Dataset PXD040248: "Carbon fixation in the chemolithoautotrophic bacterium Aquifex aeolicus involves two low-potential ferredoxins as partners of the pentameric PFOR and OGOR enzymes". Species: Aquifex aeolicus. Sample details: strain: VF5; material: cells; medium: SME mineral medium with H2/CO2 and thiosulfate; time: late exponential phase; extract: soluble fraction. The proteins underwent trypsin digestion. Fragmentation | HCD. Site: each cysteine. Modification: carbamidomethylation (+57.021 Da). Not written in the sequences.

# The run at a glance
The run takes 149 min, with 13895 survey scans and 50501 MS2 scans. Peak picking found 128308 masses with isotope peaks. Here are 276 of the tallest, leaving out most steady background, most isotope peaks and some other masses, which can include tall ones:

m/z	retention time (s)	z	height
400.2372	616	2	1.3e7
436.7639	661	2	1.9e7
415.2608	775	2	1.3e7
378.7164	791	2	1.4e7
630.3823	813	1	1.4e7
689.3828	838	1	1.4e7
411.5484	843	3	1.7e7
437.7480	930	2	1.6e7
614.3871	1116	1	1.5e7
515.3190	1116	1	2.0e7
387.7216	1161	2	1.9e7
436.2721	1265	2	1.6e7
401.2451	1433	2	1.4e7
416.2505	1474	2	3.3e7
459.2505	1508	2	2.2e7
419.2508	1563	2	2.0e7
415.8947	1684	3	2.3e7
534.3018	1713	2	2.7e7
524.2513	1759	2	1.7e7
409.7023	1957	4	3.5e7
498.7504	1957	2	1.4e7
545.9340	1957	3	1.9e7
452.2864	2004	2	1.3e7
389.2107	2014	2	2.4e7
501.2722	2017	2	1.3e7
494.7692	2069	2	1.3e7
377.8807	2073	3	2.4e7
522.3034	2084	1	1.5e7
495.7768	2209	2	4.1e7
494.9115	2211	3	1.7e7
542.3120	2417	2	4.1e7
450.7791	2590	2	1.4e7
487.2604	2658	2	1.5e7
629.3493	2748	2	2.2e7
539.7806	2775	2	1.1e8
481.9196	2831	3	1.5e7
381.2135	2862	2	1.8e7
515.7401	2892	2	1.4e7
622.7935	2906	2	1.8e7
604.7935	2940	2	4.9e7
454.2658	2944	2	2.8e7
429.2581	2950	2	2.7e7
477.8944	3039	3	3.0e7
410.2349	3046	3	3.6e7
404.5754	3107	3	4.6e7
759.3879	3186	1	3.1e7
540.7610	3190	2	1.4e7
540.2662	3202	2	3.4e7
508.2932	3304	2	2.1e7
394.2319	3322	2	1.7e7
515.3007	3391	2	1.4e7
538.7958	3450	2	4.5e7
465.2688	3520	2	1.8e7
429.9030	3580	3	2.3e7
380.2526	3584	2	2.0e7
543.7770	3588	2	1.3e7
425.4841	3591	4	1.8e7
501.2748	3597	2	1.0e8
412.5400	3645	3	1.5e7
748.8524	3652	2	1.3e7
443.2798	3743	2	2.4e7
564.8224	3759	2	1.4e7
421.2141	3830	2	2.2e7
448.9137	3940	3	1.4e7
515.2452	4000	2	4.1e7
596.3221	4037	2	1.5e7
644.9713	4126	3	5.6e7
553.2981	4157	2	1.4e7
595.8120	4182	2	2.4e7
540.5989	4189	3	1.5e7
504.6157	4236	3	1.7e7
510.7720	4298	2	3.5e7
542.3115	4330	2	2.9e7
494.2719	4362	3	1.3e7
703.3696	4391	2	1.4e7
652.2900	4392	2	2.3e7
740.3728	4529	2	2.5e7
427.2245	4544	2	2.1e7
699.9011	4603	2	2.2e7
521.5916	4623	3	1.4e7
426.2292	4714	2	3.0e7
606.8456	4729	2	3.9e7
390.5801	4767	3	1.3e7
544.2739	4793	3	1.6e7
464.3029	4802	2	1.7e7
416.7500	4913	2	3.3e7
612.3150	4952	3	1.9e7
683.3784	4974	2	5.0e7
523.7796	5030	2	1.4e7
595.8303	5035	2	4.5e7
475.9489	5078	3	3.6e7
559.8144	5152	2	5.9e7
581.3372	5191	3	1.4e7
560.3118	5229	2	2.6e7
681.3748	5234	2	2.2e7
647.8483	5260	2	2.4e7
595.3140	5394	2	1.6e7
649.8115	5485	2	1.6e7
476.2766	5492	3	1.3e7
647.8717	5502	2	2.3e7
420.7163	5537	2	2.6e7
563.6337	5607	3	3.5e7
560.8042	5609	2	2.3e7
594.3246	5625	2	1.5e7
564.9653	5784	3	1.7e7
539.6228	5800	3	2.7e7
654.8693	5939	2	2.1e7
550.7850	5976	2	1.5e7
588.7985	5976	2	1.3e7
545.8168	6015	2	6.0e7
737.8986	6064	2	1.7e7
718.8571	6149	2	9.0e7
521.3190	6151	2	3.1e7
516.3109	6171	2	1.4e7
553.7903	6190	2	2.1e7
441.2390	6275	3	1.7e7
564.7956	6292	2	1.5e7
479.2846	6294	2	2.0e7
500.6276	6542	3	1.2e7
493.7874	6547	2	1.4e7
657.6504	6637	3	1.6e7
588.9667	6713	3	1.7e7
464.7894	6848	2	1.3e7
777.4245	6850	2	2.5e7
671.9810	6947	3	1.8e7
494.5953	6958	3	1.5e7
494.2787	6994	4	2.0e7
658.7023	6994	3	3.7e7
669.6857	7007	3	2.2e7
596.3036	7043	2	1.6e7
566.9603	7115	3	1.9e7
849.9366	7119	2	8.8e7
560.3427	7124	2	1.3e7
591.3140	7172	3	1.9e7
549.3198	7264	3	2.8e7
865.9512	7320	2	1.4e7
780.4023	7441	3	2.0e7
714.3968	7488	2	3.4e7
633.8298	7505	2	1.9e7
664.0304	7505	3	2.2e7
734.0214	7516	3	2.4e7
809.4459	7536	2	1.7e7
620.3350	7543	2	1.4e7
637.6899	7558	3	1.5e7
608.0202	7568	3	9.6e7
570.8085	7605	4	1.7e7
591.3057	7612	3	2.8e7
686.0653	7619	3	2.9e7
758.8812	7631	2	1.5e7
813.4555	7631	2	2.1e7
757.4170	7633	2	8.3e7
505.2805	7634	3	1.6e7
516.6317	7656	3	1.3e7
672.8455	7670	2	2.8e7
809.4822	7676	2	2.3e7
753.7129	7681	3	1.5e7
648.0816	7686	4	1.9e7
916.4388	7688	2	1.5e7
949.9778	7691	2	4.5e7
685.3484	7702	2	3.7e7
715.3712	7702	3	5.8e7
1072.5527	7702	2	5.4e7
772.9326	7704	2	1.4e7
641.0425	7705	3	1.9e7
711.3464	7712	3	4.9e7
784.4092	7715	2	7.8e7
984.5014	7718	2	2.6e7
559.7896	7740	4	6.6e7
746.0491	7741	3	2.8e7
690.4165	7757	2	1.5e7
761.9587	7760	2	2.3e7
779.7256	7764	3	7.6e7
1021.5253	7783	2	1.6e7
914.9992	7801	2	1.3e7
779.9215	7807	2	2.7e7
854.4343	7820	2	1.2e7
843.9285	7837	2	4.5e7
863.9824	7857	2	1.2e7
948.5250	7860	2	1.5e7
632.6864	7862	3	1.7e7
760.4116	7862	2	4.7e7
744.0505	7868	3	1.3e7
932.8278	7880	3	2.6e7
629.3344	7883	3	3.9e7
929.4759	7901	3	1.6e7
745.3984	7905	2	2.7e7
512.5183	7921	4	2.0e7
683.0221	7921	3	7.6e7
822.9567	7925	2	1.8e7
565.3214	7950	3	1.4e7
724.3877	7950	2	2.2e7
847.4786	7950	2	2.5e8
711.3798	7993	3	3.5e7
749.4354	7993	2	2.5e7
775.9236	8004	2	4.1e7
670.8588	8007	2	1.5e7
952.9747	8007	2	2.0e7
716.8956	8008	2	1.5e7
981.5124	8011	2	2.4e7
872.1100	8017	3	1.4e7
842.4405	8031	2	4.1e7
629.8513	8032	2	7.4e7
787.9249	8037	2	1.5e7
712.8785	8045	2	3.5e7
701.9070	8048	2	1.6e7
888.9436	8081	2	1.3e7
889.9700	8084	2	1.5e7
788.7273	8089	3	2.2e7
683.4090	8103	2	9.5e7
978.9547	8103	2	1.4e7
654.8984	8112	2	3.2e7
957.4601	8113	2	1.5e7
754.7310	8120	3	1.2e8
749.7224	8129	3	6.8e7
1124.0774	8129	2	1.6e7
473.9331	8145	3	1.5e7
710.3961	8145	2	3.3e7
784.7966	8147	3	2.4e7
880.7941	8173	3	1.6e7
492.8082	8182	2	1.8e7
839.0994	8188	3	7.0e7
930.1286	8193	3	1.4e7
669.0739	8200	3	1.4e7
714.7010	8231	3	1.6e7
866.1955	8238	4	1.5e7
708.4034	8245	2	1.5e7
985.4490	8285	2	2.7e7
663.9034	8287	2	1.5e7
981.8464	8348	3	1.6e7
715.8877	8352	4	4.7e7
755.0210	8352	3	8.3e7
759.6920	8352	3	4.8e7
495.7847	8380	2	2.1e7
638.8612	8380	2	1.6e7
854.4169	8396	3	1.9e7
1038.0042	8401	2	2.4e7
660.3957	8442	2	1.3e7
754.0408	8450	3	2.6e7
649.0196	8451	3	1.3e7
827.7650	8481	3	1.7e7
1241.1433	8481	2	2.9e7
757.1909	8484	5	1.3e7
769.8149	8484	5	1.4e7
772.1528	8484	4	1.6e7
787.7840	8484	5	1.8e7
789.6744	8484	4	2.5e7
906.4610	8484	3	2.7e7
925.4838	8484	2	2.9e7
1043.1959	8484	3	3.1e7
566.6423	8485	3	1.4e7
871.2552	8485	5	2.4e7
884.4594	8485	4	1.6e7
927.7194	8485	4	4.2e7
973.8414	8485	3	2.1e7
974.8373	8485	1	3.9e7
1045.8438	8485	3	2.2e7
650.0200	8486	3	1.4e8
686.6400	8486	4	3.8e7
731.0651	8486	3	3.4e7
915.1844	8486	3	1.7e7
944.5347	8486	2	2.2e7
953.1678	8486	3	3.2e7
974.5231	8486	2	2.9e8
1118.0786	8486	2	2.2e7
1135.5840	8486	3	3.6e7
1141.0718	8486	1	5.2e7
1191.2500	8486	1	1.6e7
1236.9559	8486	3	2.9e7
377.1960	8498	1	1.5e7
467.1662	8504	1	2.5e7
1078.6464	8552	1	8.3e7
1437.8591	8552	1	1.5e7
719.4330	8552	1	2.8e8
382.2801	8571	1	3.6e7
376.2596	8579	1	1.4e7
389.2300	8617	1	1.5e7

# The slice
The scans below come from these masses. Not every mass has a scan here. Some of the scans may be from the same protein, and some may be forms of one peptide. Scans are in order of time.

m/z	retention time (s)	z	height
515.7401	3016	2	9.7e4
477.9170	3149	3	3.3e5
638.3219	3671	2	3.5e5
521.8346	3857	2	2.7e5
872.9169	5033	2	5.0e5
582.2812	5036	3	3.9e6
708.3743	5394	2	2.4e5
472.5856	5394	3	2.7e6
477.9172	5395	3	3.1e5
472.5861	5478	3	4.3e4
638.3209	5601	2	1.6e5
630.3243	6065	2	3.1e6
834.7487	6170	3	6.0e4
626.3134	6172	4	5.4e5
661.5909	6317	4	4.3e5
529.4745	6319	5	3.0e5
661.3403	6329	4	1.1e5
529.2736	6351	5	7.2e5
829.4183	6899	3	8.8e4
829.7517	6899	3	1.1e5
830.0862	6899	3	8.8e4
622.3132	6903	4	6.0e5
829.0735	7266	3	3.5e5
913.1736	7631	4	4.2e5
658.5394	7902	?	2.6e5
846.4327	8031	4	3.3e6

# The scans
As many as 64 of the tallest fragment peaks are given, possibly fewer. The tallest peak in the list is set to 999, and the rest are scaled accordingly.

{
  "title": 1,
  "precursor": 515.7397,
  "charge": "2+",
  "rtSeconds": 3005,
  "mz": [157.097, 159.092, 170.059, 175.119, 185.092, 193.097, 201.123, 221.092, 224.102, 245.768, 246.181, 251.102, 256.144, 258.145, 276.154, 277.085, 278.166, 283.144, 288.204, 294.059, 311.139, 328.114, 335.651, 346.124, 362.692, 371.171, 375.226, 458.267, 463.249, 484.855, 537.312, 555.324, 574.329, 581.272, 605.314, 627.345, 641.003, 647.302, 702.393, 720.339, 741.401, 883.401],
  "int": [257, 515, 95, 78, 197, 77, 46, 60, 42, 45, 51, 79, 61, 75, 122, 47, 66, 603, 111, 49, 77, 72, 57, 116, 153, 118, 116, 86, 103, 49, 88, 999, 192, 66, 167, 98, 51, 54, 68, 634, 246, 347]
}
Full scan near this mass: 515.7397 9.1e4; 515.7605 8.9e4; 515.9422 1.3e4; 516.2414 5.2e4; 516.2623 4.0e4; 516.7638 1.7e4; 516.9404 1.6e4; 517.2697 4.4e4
Hits:
1. FYDTEVEK [confident]
Assigned peaks: 258.15 y2-18 | 276.15 y2 | 283.14 a2 | 311.14 b2 | 328.11 DTE-18 internal | 346.12 DTE internal | 375.23 y3 | 605.31 y5 | 720.34 y6 | 883.40 y7

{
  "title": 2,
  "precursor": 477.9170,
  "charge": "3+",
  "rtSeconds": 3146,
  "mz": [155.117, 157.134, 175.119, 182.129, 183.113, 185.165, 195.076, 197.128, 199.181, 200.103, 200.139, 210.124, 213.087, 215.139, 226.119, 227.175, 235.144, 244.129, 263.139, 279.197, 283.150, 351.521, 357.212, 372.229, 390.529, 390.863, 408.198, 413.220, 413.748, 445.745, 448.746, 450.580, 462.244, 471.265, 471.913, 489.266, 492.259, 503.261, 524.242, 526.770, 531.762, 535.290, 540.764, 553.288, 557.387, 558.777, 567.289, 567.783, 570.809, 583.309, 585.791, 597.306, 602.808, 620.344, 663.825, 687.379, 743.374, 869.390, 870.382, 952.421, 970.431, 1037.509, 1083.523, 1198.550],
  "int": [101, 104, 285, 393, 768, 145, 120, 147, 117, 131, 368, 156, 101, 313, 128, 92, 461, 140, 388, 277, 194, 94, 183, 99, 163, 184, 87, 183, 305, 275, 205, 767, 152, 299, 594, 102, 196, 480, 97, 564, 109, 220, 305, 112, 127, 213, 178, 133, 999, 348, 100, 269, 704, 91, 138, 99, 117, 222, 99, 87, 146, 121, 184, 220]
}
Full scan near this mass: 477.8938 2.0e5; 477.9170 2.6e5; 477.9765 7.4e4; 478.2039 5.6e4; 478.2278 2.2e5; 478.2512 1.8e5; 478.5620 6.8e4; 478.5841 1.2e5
Hits:
1. QVAQDM[Oxidation]ADILRR [confident]
Assigned peaks: 175.12 y1 | 200.14 a2 | 210.12 b2-18 | 279.20 y4^2+ | 372.23 y6^2+ | 413.75 y7-64^2+ | 445.75 y7^2+ | 471.91 p-18^3+ | 503.26 y8^2+ | 524.24 b5-18 | 535.29 y9-64^2+ | 557.39 y4 | 558.78 y9-17^2+ | 567.29 y9^2+ | 570.81 y10-64^2+ | 602.81 y10^2+ | 970.43 b9-18

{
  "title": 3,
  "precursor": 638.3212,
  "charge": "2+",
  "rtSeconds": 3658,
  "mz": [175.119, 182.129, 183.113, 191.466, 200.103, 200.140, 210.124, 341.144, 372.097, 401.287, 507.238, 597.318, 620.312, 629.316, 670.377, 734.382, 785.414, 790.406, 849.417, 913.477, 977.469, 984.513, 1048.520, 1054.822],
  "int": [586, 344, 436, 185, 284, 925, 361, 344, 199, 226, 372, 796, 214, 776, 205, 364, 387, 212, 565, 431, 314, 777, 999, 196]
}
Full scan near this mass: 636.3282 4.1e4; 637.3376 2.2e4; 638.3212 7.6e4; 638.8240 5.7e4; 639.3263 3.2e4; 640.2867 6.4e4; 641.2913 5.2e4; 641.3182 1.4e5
Hits:
1. QVAQDM[Oxidation]ADILR [confident]
Assigned peaks: 175.12 y1 | 200.10 AQ internal | 200.14 a2 | 210.12 b2-18 | 401.29 y3 | 629.32 p-18^2+ | 734.38 y6 | 785.41 y7-64 | 849.42 y7 | 913.48 y8-64 | 977.47 y8 | 984.51 y9-64 | 1048.52 y9

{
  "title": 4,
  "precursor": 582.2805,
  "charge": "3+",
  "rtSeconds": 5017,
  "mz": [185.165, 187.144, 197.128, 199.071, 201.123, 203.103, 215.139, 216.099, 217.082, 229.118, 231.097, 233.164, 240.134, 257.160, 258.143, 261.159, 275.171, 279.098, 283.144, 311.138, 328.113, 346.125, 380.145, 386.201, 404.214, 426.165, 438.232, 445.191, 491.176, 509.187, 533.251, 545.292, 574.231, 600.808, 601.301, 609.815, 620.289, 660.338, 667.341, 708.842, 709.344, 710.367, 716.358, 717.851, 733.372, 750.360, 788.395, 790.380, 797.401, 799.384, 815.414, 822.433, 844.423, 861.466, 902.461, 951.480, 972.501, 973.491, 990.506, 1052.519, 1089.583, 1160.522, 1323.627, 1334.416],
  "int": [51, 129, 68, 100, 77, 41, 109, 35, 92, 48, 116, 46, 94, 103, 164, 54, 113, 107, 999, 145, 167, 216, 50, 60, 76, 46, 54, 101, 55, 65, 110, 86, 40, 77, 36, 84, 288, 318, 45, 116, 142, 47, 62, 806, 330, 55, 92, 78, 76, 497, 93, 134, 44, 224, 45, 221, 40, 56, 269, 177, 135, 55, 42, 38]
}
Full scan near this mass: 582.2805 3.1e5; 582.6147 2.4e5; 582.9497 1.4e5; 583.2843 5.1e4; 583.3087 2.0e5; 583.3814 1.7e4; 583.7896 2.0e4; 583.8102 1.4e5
Compared with scan 1, this peptide measures about 714.35 Da heavier. Recurring here: that scan's b2. Moved by the same mass: scan 1's y2 to 990.51 (y8 here), y3 to 1089.58 (y9 here).
Hits:
1. FYDTEVEKLSEEQK [confident]
Assigned peaks: 199.07 DT-18 internal | 201.12 LS internal | 203.10 TE-28 internal | 217.08 DT internal | 229.12 EV internal | 231.10 TE internal | 257.16 y2-18 | 258.14 y2-17 | 275.17 y2 | 279.10 YD internal | 283.14 a2 | 311.14 b2 | 328.11 DTE-18 internal | 346.13 DTE internal | 380.15 YDT internal | 386.20 y3-18 | 404.21 y3 | 426.17 b3 | 445.19 DTEV internal | 509.19 YDTE internal | 533.25 y4 | 545.29 y9^2+ | 600.81 y10-18^2+ | 601.30 y10-17^2+ | 609.82 y10^2+ | 620.29 y5 | 660.34 y11^2+ | 708.84 y12-18^2+ | 709.34 y12-17^2+ | 717.85 y12^2+ | 733.37 y6 | 790.38 y13-18^2+ | 799.38 y13^2+ | 861.47 y7 | 972.50 y8-18 | 973.49 y8-17 | 990.51 y8 | 1089.58 y9

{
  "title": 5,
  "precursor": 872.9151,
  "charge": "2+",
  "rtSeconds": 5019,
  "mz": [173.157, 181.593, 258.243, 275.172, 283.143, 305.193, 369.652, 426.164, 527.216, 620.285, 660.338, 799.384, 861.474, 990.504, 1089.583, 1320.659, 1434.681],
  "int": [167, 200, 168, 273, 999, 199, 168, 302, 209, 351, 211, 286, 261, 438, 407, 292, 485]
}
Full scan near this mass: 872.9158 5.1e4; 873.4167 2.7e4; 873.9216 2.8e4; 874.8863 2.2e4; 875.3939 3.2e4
Same neutral mass as scan 4, at another charge and at about the same time. Recurring here: scan 4's b3, y2, y5, y7, y8, y9, y11^2+ and y13^2+.
Hits:
1. FYDTEVEKLSEEQK [confident]
Assigned peaks: 275.17 y2 | 283.14 a2 | 426.16 b3 | 527.22 b4 | 620.29 y5 | 660.34 y11^2+ | 799.38 y13^2+ | 861.47 y7 | 990.50 y8 | 1089.58 y9 | 1434.68 y12

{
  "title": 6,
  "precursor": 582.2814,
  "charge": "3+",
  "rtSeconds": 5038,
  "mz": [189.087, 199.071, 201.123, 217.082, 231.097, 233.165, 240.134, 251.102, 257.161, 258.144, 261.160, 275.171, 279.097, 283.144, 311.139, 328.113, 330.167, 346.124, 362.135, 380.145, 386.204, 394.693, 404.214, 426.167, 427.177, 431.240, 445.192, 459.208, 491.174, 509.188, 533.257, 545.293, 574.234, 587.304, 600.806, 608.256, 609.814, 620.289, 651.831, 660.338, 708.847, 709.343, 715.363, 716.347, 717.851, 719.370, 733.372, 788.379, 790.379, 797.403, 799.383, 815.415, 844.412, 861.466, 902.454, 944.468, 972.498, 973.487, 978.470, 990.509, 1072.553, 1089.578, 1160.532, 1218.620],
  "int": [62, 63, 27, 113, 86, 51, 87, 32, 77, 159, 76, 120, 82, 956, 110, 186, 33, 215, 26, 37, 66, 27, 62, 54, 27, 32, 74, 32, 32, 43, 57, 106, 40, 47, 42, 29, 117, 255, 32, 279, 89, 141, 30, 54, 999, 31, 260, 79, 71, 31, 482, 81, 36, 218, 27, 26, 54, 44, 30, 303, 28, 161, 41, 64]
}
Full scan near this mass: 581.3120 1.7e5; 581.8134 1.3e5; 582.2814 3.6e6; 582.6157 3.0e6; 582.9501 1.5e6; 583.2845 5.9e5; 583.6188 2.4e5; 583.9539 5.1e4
The same precursor as scan 4 and at about the same time. The peaks in common include that scan's y7, y8, y9, y9^2+, y10^2+, y11^2+, y12^2+ and y13^2+.
Hits:
1. FYDTEVEKLSEEQK [confident]
Assigned peaks: 189.09 DT-28 internal | 199.07 DT-18 internal | 201.12 LS internal | 217.08 DT internal | 231.10 TE internal | 251.10 YD-28 internal | 257.16 y2-18 | 258.14 y2-17 | 275.17 y2 | 279.10 YD internal | 283.14 a2 | 311.14 b2 | 328.11 DTE-18 internal | 330.17 TEV internal | 346.12 DTE internal | 362.14 YDT-18 internal | 380.15 YDT internal | 386.20 y3-18 | 404.21 y3 | 426.17 b3 | 431.24 y7^2+ | 445.19 DTEV internal | 459.21 TEVE internal | 509.19 YDTE internal | 533.26 y4 | 545.29 y9^2+ | 600.81 y10-18^2+ | 609.81 y10^2+ | 620.29 y5 | 651.83 y11-17^2+ | 660.34 y11^2+ | 708.85 y12-18^2+ | 709.34 y12-17^2+ | 715.36 y6-18 | 716.35 y6-17 | 717.85 y12^2+ | 733.37 y6 | 790.38 y13-18^2+ | 799.38 y13^2+ | 861.47 y7 | 972.50 y8-18 | 973.49 y8-17 | 990.51 y8 | 1072.55 y9-17 | 1089.58 y9 | 1218.62 y10

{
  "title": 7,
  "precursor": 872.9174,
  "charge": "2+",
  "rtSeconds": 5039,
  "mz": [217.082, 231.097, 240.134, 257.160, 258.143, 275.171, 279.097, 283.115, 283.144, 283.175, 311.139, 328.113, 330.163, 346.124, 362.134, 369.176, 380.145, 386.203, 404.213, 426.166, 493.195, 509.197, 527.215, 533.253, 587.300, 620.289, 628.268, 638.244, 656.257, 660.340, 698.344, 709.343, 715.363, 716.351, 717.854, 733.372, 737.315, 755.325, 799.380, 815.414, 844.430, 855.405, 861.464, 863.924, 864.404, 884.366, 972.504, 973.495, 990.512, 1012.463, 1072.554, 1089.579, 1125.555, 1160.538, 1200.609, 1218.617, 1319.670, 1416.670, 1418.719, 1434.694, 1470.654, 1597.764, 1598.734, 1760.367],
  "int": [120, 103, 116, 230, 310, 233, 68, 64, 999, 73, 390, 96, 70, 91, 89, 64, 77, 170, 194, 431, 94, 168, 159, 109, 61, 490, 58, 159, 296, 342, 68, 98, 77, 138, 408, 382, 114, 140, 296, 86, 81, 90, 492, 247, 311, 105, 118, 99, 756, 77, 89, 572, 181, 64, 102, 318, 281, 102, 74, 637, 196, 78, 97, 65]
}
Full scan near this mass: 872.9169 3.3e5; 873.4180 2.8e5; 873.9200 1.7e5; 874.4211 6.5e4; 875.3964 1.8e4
Same neutral mass as scan 4, in a different charge state and at about the same time. Shared peaks include scan 4's y5, y6, y7, y8, y9, y11^2+, y12^2+ and y13^2+.
Hits:
1. FYDTEVEKLSEEQK [confident]
Assigned peaks: 217.08 DT internal | 231.10 TE internal | 257.16 y2-18 | 258.14 y2-17 | 275.17 y2 | 279.10 YD internal | 283.14 a2 | 311.14 b2 | 328.11 DTE-18 internal | 346.12 DTE internal | 362.13 YDT-18 internal | 380.15 YDT internal | 386.20 y3-18 | 404.21 y3 | 426.17 b3 | 509.20 b4-18 | 527.22 b4 | 533.25 y4 | 620.29 y5 | 638.24 b5-18 | 656.26 b5 | 660.34 y11^2+ | 709.34 y12-17^2+ | 715.36 y6-18 | 716.35 y6-17 | 717.85 y12^2+ | 733.37 y6 | 737.32 b6-18 | 755.33 b6 | 799.38 y13^2+ | 861.46 y7 | 864.40 p-17^2+ | 884.37 b7 | 972.50 y8-18 | 973.50 y8-17 | 990.51 y8 | 1012.46 b8 | 1072.55 y9-17 | 1089.58 y9 | 1125.56 b9 | 1200.61 y10-18 | 1218.62 y10 | 1319.67 y11 | 1416.67 y12-18 | 1434.69 y12 | 1470.65 b12 | 1597.76 y13 | 1598.73 b13

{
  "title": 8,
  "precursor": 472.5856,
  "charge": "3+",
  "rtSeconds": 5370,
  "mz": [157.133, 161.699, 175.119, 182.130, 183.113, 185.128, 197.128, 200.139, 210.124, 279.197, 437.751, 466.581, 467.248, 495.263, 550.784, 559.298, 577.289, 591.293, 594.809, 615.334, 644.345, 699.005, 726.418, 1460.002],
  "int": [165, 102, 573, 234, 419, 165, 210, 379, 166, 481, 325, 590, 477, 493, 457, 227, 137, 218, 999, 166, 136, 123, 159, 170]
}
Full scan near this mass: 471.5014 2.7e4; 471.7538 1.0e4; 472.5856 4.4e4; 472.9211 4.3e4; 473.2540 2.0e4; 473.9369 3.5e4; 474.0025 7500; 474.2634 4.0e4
Relative to scan 2, the neutral mass is about 15.99 Da lighter. The peaks in common include that scan's y1 and y4^2+. Moved by the same mass, divided by the ion's charge: scan 2's y7^2+ to 437.75, y8^2+ to 495.26, y9^2+ to 559.30, y10^2+ to 594.81.
Hits:
1. QVAQDMADILRR [confident]
Assigned peaks: 175.12 y1 | 200.14 a2 | 210.12 b2-18 | 279.20 y4^2+ | 437.75 y7^2+ | 466.58 p-18^3+ | 495.26 y8^2+ | 550.78 y9-17^2+ | 559.30 y9^2+ | 594.81 y10^2+ | 644.35 y11^2+ | 726.42 y6-17

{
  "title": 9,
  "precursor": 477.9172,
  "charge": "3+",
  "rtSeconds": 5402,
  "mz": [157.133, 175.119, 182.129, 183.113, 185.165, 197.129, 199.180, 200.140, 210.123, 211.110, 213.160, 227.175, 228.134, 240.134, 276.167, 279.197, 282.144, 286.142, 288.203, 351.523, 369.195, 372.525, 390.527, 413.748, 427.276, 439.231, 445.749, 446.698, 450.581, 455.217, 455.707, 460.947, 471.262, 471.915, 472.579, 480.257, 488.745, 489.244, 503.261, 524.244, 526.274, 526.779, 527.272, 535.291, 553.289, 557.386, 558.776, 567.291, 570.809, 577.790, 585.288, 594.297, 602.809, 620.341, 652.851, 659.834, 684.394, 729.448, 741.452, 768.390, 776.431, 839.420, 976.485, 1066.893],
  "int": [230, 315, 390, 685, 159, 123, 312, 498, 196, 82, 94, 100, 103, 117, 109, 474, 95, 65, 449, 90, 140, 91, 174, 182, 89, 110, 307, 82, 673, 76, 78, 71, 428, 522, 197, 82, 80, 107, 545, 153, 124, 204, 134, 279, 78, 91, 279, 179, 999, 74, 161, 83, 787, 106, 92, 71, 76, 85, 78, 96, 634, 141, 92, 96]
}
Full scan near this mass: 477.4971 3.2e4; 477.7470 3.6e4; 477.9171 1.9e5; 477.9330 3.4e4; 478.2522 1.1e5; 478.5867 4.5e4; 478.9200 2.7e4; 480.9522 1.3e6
The same precursor as scan 2, but 38 min later. The peaks in common include scan 2's y1, y4, y4^2+, y7^2+, y8^2+, y9^2+ and y10^2+.
Hits:
1. QVAQDM[Oxidation]ADILRR [confident]
Assigned peaks: 175.12 y1 | 200.14 a2 | 210.12 b2-18 | 211.11 b2-17 | 228.13 b2 | 279.20 y4^2+ | 282.14 b3-17 | 413.75 y7-64^2+ | 427.28 y3-17 | 445.75 y7^2+ | 471.26 y8-64^2+ | 471.92 p-18^3+ | 503.26 y8^2+ | 524.24 b5-18 | 535.29 y9-64^2+ | 557.39 y4 | 558.78 y9-17^2+ | 567.29 y9^2+ | 570.81 y10-64^2+ | 594.30 y10-17^2+ | 602.81 y10^2+

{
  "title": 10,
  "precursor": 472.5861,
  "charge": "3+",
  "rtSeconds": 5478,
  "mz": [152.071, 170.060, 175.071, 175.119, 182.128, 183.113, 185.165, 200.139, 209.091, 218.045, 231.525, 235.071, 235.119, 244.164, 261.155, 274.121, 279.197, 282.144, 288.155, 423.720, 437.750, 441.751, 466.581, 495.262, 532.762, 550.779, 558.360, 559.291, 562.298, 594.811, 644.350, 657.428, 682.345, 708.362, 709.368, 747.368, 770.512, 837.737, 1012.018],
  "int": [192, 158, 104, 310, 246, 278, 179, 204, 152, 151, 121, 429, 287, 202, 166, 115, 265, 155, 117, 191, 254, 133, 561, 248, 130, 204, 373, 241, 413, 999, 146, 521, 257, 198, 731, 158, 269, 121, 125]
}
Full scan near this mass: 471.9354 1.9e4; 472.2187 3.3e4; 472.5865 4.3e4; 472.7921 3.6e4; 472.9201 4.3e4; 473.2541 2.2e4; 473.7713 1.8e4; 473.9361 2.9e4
Same precursor as scan 8, but 2 min later. Recurring here: that scan's y1, y4^2+, y7^2+, y8^2+, y9^2+, y10^2+ and y11^2+.
Hits:
1. QVAQDMADILRR [confident]
Assigned peaks: 175.12 y1 | 200.14 a2 | 279.20 y4^2+ | 282.14 b3-17 | 437.75 y7^2+ | 466.58 p-18^3+ | 495.26 y8^2+ | 550.78 y9-17^2+ | 559.29 y9^2+ | 594.81 y10^2+ | 644.35 y11^2+
Probable co-eluting peptide: SSLVNAILK, charge 2, m/z 472.79; its peaks: 175.07 b2 | 288.16 b3 | 558.36 y5 | 657.43 y6 | 770.51 y7

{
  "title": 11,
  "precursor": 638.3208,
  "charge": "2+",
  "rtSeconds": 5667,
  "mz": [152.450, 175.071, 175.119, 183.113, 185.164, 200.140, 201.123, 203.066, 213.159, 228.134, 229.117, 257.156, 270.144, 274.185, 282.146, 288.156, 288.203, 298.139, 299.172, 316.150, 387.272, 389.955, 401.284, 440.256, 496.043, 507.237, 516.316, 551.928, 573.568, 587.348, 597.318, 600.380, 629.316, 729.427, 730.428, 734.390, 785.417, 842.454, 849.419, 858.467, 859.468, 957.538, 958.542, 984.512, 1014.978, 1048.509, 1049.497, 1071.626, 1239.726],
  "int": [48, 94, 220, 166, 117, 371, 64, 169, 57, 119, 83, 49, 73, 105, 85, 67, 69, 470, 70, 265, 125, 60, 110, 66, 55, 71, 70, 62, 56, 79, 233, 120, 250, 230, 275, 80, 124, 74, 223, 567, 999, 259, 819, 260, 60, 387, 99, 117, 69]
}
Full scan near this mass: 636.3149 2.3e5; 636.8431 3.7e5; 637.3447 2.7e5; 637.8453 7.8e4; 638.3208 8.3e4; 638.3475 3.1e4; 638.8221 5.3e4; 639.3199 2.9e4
Same precursor as scan 3, but 33 min later. The peaks in common include scan 3's y1, y3, y6, y7 and y9.
Hits:
1. QVAQDM[Oxidation]ADILR [confident]
Assigned peaks: 175.12 y1 | 200.14 a2 | 228.13 b2 | 282.15 b3-17 | 288.20 y2 | 299.17 b3 | 401.28 y3 | 516.32 y4 | 587.35 y5 | 629.32 p-18^2+ | 734.39 y6 | 785.42 y7-64 | 849.42 y7 | 984.51 y9-64 | 1048.51 y9
Probable co-eluting peptide: DSLVEENVIVR, charge 2, m/z 636.84; its peaks: 203.07 b2 | 274.19 y2 | 316.15 b3 | 387.27 y3 | 600.38 y5 | 729.43 y6 | 858.47 y7 | 957.54 y8

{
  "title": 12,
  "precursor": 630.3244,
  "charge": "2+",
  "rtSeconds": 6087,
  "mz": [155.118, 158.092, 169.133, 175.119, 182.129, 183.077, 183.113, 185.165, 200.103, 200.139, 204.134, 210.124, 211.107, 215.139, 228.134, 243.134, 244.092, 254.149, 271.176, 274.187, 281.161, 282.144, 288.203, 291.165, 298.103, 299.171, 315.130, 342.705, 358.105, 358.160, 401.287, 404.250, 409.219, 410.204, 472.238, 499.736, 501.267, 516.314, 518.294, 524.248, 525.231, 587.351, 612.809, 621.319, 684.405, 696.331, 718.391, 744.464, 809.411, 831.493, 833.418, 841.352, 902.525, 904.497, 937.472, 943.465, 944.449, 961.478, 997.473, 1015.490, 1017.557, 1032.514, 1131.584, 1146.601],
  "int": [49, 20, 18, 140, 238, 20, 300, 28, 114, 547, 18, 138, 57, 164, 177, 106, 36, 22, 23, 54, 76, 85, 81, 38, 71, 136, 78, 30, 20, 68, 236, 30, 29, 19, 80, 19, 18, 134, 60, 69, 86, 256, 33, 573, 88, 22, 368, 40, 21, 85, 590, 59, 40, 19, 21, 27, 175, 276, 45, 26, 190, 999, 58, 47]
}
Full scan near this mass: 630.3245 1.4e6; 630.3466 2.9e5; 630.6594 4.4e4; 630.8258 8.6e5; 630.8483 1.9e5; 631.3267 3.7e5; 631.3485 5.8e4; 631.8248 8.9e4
Compared with scan 11, the neutral mass is about 15.99 Da lighter. Recurring here: that scan's b2, b3, y1, y2, y3, y4 and y5. Moved by the same mass: that scan's y6 to 718.39, y7 to 833.42, y9 to 1032.51.
Hits:
1. QVAQDMADILR [confident]
Assigned peaks: 158.09 y1-17 | 175.12 y1 | 200.10 AQ internal | 200.14 a2 | 210.12 b2-18 | 211.11 b2-17 | 228.13 b2 | 244.09 QD internal | 271.18 a3 | 281.16 b3-18 | 282.14 b3-17 | 288.20 y2 | 299.17 b3 | 315.13 AQD internal | 401.29 y3 | 409.22 b4-18 | 410.20 b4-17 | 472.24 y8-18^2+ | 516.31 y4 | 524.25 b5-18 | 525.23 b5-17 | 587.35 y5 | 621.32 p-18^2+ | 718.39 y6 | 833.42 y7 | 841.35 b8-18 | 943.47 y8-18 | 944.45 y8-17 | 961.48 y8 | 1015.49 y9-17 | 1032.51 y9 | 1131.58 y10

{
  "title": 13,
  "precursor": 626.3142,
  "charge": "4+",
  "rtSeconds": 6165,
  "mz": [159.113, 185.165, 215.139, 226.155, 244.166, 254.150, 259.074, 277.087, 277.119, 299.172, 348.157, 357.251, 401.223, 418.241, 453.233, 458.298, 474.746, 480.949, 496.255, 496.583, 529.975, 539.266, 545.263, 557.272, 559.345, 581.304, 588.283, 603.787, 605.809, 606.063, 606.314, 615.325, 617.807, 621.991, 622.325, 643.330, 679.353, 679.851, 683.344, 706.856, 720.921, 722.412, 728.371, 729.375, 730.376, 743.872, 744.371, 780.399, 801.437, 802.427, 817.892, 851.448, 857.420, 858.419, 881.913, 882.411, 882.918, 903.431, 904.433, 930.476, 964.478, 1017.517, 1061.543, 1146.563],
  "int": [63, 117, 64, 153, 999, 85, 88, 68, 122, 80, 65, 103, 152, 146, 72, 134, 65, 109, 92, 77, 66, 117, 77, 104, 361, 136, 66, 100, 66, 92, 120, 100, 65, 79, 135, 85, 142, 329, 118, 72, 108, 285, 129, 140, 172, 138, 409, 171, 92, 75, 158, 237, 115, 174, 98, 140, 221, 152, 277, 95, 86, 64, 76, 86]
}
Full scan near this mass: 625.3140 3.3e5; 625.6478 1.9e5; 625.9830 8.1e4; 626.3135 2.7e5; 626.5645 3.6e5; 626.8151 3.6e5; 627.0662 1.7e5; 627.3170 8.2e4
Hits:
1. QGIFEPHRLPAEEM[Oxidation]EYTTLPK [probable]
Assigned peaks: 215.14 TL internal | 226.16 y2-18 | 244.17 y2 | 259.07 EM[Oxidation]-18 internal | 277.09 EM[Oxidation] internal | 277.12 FE internal | 299.17 b3 | 357.25 y3 | 458.30 y4 | 557.27 b5-18 | 559.35 y5 | 615.33 b11-17^2+ | 643.33 y16^3+ | 679.35 b12-18^2+ | 679.85 b12-17^2+ | 722.41 y6 | 743.87 b13-18^2+ | 744.37 b13-17^2+ | 817.89 b14-17^2+ | 851.45 y7 | 881.91 b15-18^2+ | 882.41 b15-17^2+ | 882.92 b15-17^2+ 13C | 964.48 y16^2+ | 1061.54 b9-17

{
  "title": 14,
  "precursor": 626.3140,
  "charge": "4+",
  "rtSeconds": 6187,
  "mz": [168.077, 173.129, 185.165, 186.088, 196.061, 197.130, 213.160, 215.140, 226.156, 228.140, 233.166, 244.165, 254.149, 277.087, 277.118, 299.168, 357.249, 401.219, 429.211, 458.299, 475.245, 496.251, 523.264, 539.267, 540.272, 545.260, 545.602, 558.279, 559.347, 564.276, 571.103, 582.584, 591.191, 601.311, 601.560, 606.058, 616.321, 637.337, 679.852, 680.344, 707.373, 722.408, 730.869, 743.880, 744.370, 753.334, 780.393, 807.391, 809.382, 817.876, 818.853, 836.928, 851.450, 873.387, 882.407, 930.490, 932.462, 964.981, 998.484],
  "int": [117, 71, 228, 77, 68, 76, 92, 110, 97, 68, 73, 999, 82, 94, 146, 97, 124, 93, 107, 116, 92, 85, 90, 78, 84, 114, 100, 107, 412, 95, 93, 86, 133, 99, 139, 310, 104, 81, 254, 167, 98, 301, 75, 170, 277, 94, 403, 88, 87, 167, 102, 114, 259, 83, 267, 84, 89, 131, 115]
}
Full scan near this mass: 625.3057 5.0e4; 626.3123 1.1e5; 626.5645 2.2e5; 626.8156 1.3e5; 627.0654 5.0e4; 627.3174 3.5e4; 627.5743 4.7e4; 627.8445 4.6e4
The same precursor as scan 13 and at about the same time. Shared peaks include scan 13's b3, y2, y3, y4, y5, y6 and y7.
Hits:
1. QGIFEPHRLPAEEM[Oxidation]EYTTLPK [confident]
Assigned peaks: 168.08 b2-18 | 186.09 b2 | 197.13 TL-18 internal | 215.14 TL internal | 226.16 y2-18 | 244.17 y2 | 277.09 EM[Oxidation] internal | 277.12 FE internal | 299.17 b3 | 357.25 y3 | 429.21 b4-17 | 458.30 y4 | 559.35 y5 | 564.28 y9^2+ | 679.85 b12-17^2+ | 722.41 y6 | 743.88 b13-18^2+ | 744.37 b13-17^2+ | 817.88 b14-17^2+ | 851.45 y7 | 882.41 b15-17^2+ | 998.48 y8

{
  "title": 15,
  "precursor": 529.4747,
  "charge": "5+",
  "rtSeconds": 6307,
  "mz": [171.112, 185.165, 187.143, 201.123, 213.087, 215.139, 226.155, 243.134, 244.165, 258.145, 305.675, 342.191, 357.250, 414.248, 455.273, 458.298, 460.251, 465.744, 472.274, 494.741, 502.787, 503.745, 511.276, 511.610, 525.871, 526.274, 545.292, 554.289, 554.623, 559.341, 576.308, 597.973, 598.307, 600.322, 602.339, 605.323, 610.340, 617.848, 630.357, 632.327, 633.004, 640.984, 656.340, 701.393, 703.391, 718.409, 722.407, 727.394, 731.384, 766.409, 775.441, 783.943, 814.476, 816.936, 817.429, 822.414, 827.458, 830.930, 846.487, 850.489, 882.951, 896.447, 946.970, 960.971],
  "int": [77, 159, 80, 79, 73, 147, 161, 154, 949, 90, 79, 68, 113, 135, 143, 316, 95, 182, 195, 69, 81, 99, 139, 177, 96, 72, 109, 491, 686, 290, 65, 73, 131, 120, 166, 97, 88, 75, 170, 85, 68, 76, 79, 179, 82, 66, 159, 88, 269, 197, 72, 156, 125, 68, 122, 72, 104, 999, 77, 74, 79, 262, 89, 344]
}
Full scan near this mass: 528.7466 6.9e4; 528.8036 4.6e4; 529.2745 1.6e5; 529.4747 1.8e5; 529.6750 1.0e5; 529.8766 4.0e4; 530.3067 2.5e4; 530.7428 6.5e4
Hits:
1. RQGIFEPHRLPAEEMEYTTLPK as its M+1 isotope [confident]
Assigned peaks: 171.11 GI internal | 187.14 TL-28 internal | 215.14 TL internal | 226.16 y2-18 | 244.17 y2 | 342.19 b3 | 357.25 y3 | 455.27 b4 | 458.30 y4 | 511.28 b13^3+ | 511.61 b13^3+ 13C | 525.87 p-17^5+ | 554.29 b14^3+ | 554.62 b14^3+ 13C | 559.34 y5 | 597.97 b15^3+ | 598.31 b15^3+ 13C | 602.34 b5 | 617.85 b10^2+ | 640.98 b16^3+ | 703.39 a6 | 722.41 y6 | 731.38 b6 | 766.41 b13^2+ | 822.41 b14-17^2+ | 830.93 b14^2+ | 896.45 b15^2+ | 960.97 b16^2+

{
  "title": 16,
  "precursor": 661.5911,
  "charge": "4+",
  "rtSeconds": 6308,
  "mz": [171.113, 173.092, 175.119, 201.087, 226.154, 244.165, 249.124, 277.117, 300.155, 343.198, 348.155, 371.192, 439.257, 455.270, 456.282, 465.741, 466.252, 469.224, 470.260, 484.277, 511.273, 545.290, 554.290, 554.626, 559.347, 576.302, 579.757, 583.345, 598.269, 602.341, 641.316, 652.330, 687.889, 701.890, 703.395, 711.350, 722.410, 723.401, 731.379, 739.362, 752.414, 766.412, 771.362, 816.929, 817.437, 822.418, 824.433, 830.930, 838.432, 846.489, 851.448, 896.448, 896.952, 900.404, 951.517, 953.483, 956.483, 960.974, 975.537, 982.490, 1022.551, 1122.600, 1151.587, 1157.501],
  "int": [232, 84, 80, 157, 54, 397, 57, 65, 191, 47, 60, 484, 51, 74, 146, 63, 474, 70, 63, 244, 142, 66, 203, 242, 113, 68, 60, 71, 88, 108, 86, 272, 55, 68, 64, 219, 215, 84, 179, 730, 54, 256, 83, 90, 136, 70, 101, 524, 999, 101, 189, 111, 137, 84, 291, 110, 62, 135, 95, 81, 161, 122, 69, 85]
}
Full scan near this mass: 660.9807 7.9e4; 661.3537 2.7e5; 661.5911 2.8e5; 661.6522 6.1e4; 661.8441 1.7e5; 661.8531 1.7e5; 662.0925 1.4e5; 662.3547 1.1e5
Hits:
1. RQGIFEPHRLPAEEMEYTTLPK as its M+1 isotope [probable]
Assigned peaks: 226.15 y2-18 | 244.17 y2 | 455.27 b4 | 511.27 b13^3+ | 554.29 b14^3+ | 554.63 b14^3+ 13C | 559.35 y5 | 602.34 b5 | 701.89 b12^2+ | 722.41 y6 | 731.38 b6 | 766.41 b13^2+ | 822.42 b14-17^2+ | 830.93 b14^2+ | 851.45 y7 | 896.45 b15^2+ | 896.95 b15^2+ 13C | 956.48 y16^2+ | 960.97 b16^2+ | 982.49 y8

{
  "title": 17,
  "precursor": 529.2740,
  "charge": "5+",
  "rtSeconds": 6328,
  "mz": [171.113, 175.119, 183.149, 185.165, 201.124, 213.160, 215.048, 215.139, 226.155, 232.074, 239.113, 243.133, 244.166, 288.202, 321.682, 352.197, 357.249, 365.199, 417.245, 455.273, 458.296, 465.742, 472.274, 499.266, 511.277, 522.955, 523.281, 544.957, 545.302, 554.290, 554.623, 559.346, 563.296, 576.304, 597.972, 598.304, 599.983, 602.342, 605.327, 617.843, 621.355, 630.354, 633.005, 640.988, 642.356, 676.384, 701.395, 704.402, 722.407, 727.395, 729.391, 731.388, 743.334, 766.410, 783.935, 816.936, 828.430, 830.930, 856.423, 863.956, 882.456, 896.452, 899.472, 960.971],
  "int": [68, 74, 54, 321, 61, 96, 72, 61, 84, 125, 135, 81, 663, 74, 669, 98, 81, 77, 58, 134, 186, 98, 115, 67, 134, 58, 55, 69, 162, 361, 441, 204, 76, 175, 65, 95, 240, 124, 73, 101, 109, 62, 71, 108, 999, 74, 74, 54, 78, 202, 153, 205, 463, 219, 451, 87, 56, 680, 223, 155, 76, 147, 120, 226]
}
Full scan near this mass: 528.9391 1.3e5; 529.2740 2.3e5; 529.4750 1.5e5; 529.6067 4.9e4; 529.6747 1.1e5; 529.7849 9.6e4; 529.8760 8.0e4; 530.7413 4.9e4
Relative to scan 13, the neutral mass is about 140.11 Da heavier. Recurring here: that scan's y2, y3, y4, y5 and y6.
Hits:
1. RQGIFEPHRLPAEEMEYTTLPK [confident]
Assigned peaks: 226.16 y2-18 | 244.17 y2 | 357.25 y3 | 455.27 b4 | 458.30 y4 | 511.28 b13^3+ | 554.29 b14^3+ | 554.62 b14^3+ 13C | 559.35 y5 | 597.97 b15^3+ | 598.30 b15^3+ 13C | 602.34 b5 | 617.84 b10^2+ | 640.99 b16^3+ | 704.40 y6-18 | 722.41 y6 | 731.39 b6 | 766.41 b13^2+ | 828.43 b7 | 830.93 b14^2+ | 896.45 b15^2+ | 960.97 b16^2+
Probable co-eluting peptide: THLFEDLSPQELR, charge 3, m/z 528.94; its peaks: 175.12 y1 | 239.11 b2 | 288.20 y2 | 352.20 b3 | 417.25 y3 | 499.27 b4 | 545.30 y4 | 642.36 y5 | 729.39 y6 | 743.33 b6 | 856.42 b7

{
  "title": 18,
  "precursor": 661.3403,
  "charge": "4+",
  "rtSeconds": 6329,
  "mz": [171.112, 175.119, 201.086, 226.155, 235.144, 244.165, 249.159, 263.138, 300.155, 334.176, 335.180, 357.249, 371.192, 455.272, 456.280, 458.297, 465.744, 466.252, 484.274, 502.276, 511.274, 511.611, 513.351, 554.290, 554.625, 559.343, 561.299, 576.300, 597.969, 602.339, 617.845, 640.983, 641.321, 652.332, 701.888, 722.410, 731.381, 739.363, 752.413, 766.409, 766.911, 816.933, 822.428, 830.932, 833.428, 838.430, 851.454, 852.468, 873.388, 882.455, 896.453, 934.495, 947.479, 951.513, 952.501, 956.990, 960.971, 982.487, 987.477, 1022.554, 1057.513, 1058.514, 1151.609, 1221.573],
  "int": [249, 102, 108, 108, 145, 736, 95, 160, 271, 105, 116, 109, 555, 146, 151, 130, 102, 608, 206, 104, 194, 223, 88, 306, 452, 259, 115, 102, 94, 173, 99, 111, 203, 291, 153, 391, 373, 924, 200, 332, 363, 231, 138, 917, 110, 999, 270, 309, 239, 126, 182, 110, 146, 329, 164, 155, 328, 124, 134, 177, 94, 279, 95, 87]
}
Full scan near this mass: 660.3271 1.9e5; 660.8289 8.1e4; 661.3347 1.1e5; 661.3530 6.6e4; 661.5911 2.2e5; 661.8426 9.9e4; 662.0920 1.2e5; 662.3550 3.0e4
Same neutral mass as scan 17, in a different charge state and at about the same time. The peaks in common include scan 17's b15^3+, b16^2+, b16^3+, y2, y3, y4, y5 and y6.
Hits:
1. RQGIFEPHRLPAEEMEYTTLPK [confident]
Assigned peaks: 226.16 y2-18 | 244.17 y2 | 357.25 y3 | 455.27 b4 | 458.30 y4 | 511.27 b13^3+ | 511.61 b13^3+ 13C | 554.29 b14^3+ | 554.63 b14^3+ 13C | 559.34 y5 | 561.30 b9^2+ | 597.97 b15^3+ | 602.34 b5 | 617.85 b10^2+ | 640.98 b16^3+ | 641.32 b16^3+ 13C | 701.89 b12^2+ | 722.41 y6 | 731.38 b6 | 766.41 b13^2+ | 766.91 b13^2+ 13C | 830.93 b14^2+ | 851.45 y7 | 896.45 b15^2+ | 947.48 b8-18 | 960.97 b16^2+ | 982.49 y8
Probable co-eluting peptide: GLEAIVSWPGHR, charge 2, m/z 661.35; its peaks: 171.11 b2 | 175.12 y1 | 300.16 b3 | 371.19 b4 | 466.25 y4 | 484.27 b5 | 652.33 y5 | 739.36 y6 | 838.43 y7 | 951.51 y8 | 1022.55 y9

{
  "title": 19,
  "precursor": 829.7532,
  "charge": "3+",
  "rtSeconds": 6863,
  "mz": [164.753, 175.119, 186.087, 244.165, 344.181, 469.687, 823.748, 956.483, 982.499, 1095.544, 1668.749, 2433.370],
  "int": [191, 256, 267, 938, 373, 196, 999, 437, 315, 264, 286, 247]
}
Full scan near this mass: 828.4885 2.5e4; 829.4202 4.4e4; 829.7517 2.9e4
Hits:
1. QGIFEPHRLPAEEMEYTTLPK as its M+1 isotope [possible]
Assigned peaks: 186.09 b2 | 244.17 y2 | 823.75 p-17^3+ | 956.48 y16^2+ | 982.50 y8

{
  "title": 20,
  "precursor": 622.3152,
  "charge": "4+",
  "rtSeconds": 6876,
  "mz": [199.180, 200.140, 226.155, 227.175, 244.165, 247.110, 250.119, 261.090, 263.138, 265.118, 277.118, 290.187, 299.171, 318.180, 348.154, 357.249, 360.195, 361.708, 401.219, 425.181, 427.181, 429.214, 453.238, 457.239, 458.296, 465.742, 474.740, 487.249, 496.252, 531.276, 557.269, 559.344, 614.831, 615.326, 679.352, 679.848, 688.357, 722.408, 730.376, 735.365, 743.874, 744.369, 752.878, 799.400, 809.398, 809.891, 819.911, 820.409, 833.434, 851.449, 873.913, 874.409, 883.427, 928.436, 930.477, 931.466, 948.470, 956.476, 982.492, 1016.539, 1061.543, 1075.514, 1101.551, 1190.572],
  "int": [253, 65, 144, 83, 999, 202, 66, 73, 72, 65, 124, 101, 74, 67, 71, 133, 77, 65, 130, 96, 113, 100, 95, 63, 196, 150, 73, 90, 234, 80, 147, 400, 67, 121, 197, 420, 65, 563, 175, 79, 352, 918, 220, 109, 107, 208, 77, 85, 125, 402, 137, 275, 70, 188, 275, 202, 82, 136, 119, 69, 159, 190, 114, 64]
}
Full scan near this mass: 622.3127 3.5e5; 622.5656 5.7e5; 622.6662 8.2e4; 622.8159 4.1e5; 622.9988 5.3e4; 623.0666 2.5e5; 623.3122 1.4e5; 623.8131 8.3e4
Compared with scan 14, this peptide measures about 16.00 Da lighter. Recurring here: that scan's b3, y2, y3, y4, y5, y6 and y7. Moved by the same mass: scan 14's y8 to 982.49.
Hits:
1. QGIFEPHRLPAEEMEYTTLPK [confident]
Assigned peaks: 226.16 y2-18 | 244.17 y2 | 261.09 EM internal | 265.12 YT internal | 277.12 FE internal | 299.17 b3 | 318.18 GIF internal | 357.25 y3 | 360.20 b9^3+ | 361.71 y6^2+ | 427.18 PAEE internal | 429.21 b4-17 | 458.30 y4 | 474.74 b8-17^2+ | 531.28 b9-17^2+ | 557.27 b5-18 | 559.34 y5 | 614.83 b11-18^2+ | 615.33 b11-17^2+ | 679.35 b12-18^2+ | 679.85 b12-17^2+ | 688.36 b12^2+ | 722.41 y6 | 743.87 b13-18^2+ | 744.37 b13-17^2+ | 752.88 b13^2+ | 809.40 b7 | 809.89 b14-17^2+ | 833.43 y7-18 | 851.45 y7 | 873.91 b15-18^2+ | 874.41 b15-17^2+ | 948.47 b8-17 | 956.48 y16^2+ | 982.49 y8 | 1061.54 b9-17

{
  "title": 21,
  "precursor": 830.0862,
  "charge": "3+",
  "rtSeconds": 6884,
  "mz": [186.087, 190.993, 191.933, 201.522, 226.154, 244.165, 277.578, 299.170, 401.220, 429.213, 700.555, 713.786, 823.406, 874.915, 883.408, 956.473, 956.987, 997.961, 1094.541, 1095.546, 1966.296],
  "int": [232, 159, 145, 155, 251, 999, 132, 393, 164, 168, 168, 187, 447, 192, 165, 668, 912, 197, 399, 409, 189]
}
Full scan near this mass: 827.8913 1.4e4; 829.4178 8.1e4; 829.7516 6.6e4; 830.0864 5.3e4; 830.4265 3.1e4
Hits:
1. QGIFEPHRLPAEEMEYTTLPK as its M+2 isotope [possible]
Assigned peaks: 186.09 b2 | 226.15 y2-18 | 244.17 y2 | 299.17 b3 | 429.21 b4-17 | 823.41 p-18^3+ | 956.47 y16^2+ | 1094.54 y18^2+

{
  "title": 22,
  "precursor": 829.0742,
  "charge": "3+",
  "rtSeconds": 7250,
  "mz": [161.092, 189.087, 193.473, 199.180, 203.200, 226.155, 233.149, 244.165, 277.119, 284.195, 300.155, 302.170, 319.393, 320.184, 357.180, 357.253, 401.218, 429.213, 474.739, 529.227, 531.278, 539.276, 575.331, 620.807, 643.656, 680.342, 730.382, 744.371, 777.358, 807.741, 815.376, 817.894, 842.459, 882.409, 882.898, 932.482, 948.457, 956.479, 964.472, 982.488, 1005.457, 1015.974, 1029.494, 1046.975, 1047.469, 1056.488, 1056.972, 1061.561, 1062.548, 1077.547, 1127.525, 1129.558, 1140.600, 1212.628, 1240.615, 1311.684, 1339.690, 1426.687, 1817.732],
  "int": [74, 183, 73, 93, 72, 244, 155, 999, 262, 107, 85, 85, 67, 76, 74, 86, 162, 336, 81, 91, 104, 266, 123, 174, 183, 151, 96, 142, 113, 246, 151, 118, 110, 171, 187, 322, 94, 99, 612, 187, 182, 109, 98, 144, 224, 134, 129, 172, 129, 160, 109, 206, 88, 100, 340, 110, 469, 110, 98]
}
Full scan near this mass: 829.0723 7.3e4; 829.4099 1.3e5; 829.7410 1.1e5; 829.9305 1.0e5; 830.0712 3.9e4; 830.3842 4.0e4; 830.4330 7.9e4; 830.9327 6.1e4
Against scan 13, the neutral mass is about 17.03 Da lighter. The peaks in common include scan 13's y2, y3 and y16^2+.
Hits:
1. [Gln->pyro-Glu]-QGIFEPHRLPAEEM[Oxidation]EYTTLPK [confident]
Assigned peaks: 226.16 y2-18 | 244.17 y2 | 357.25 y3 | 401.22 a4 | 429.21 b4 | 474.74 b8^2+ | 531.28 b9^2+ | 744.37 b13^2+ | 807.74 p-64^3+ | 817.89 b14^2+ | 882.41 b15^2+ | 932.48 y16-64^2+ | 948.46 b8 | 964.47 y16^2+ | 1005.46 b17-18^2+ | 1056.49 b18-17^2+ | 1061.56 b9 | 1127.53 y9 | 1140.60 b10-18 | 1212.63 b11-17

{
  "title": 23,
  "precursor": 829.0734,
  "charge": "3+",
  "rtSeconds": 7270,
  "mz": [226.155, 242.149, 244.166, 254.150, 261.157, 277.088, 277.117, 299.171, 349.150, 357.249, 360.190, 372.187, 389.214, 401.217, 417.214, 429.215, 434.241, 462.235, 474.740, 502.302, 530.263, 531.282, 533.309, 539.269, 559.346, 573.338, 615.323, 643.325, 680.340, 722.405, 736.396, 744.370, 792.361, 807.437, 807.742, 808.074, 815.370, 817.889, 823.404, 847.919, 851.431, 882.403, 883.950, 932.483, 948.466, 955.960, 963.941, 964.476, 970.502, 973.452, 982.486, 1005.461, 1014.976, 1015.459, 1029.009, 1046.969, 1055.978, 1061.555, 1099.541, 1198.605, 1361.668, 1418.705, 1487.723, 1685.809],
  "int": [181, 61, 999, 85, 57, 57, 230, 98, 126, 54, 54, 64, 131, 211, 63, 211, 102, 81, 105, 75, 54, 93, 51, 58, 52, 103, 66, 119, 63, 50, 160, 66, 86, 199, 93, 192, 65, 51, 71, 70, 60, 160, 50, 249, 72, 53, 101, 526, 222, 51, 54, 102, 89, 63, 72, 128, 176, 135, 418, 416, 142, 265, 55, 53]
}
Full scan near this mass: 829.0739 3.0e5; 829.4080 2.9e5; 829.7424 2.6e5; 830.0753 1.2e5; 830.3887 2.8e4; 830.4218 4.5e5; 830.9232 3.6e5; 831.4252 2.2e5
The same precursor as scan 22 and at about the same time. The peaks in common include that scan's b9, b9^2+, b13^2+, b14^2+, b15^2+, y2, y3 and y16^2+.
Hits:
1. [Gln->pyro-Glu]-QGIFEPHRLPAEEM[Oxidation]EYTTLPK [confident]
Assigned peaks: 226.16 y2-18 | 244.17 y2 | 254.15 a3 | 277.12 FE internal | 357.25 y3 | 401.22 a4 | 429.22 b4 | 474.74 b8^2+ | 531.28 b9^2+ | 559.35 y5 | 615.32 b11^2+ | 722.41 y6 | 744.37 b13^2+ | 792.36 b7 | 807.74 p-64^3+ | 808.07 p-64^3+ 13C | 817.89 b14^2+ | 823.40 p-17^3+ | 882.40 b15^2+ | 932.48 y16-64^2+ | 948.47 b8 | 955.96 y16-17^2+ | 963.94 b16^2+ | 964.48 y16^2+ | 1005.46 b17-18^2+ | 1029.01 y17^2+ | 1055.98 b18-18^2+ | 1061.56 b9 | 1487.72 b13

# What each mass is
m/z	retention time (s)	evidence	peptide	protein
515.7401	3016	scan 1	FYDTEVEK	fbp
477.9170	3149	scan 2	QVAQDM[Oxidation]ADILRR	fbp
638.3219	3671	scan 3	QVAQDM[Oxidation]ADILR	fbp
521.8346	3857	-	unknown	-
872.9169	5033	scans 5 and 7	FYDTEVEKLSEEQK	fbp
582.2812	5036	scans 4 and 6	FYDTEVEKLSEEQK	fbp
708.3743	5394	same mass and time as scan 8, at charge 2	QVAQDMADILRR	fbp
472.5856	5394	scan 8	QVAQDMADILRR	fbp
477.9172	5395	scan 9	QVAQDM[Oxidation]ADILRR	fbp
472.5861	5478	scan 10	QVAQDMADILRR	fbp
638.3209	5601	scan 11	QVAQDM[Oxidation]ADILR	fbp
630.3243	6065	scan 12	QVAQDMADILR	fbp
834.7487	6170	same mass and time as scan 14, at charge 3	QGIFEPHRLPAEEM[Oxidation]EYTTLPK	fbp
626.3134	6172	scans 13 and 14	QGIFEPHRLPAEEM[Oxidation]EYTTLPK	fbp
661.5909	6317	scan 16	RQGIFEPHRLPAEEMEYTTLPK as its M+1 isotope	fbp
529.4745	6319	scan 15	RQGIFEPHRLPAEEMEYTTLPK as its M+1 isotope	fbp
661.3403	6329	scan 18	RQGIFEPHRLPAEEMEYTTLPK	fbp
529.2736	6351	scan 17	RQGIFEPHRLPAEEMEYTTLPK	fbp
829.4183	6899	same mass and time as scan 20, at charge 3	QGIFEPHRLPAEEMEYTTLPK	fbp
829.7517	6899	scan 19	QGIFEPHRLPAEEMEYTTLPK as its M+1 isotope (uncertain)	fbp, if the peptide is right
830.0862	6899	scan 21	QGIFEPHRLPAEEMEYTTLPK as its M+2 isotope (uncertain)	fbp, if the peptide is right
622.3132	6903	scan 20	QGIFEPHRLPAEEMEYTTLPK	fbp
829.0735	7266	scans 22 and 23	[Gln->pyro-Glu]-QGIFEPHRLPAEEM[Oxidation]EYTTLPK	fbp
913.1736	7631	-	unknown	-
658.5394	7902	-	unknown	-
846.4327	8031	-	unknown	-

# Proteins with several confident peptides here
- Scans 1, 2, 3, 4, 5, 6, 7, 8, 9, 10, 11, 12, 13, 14, 15, 16, 17, 18, 20, 22 and 23: 6 peptides of Fructose-1,6-bisphosphate aldolase/phosphatase (fbp, O67659). These scans cover residues 320-352 and 361-374 of its 381 residues. Scans 19 and 21 may belong here too.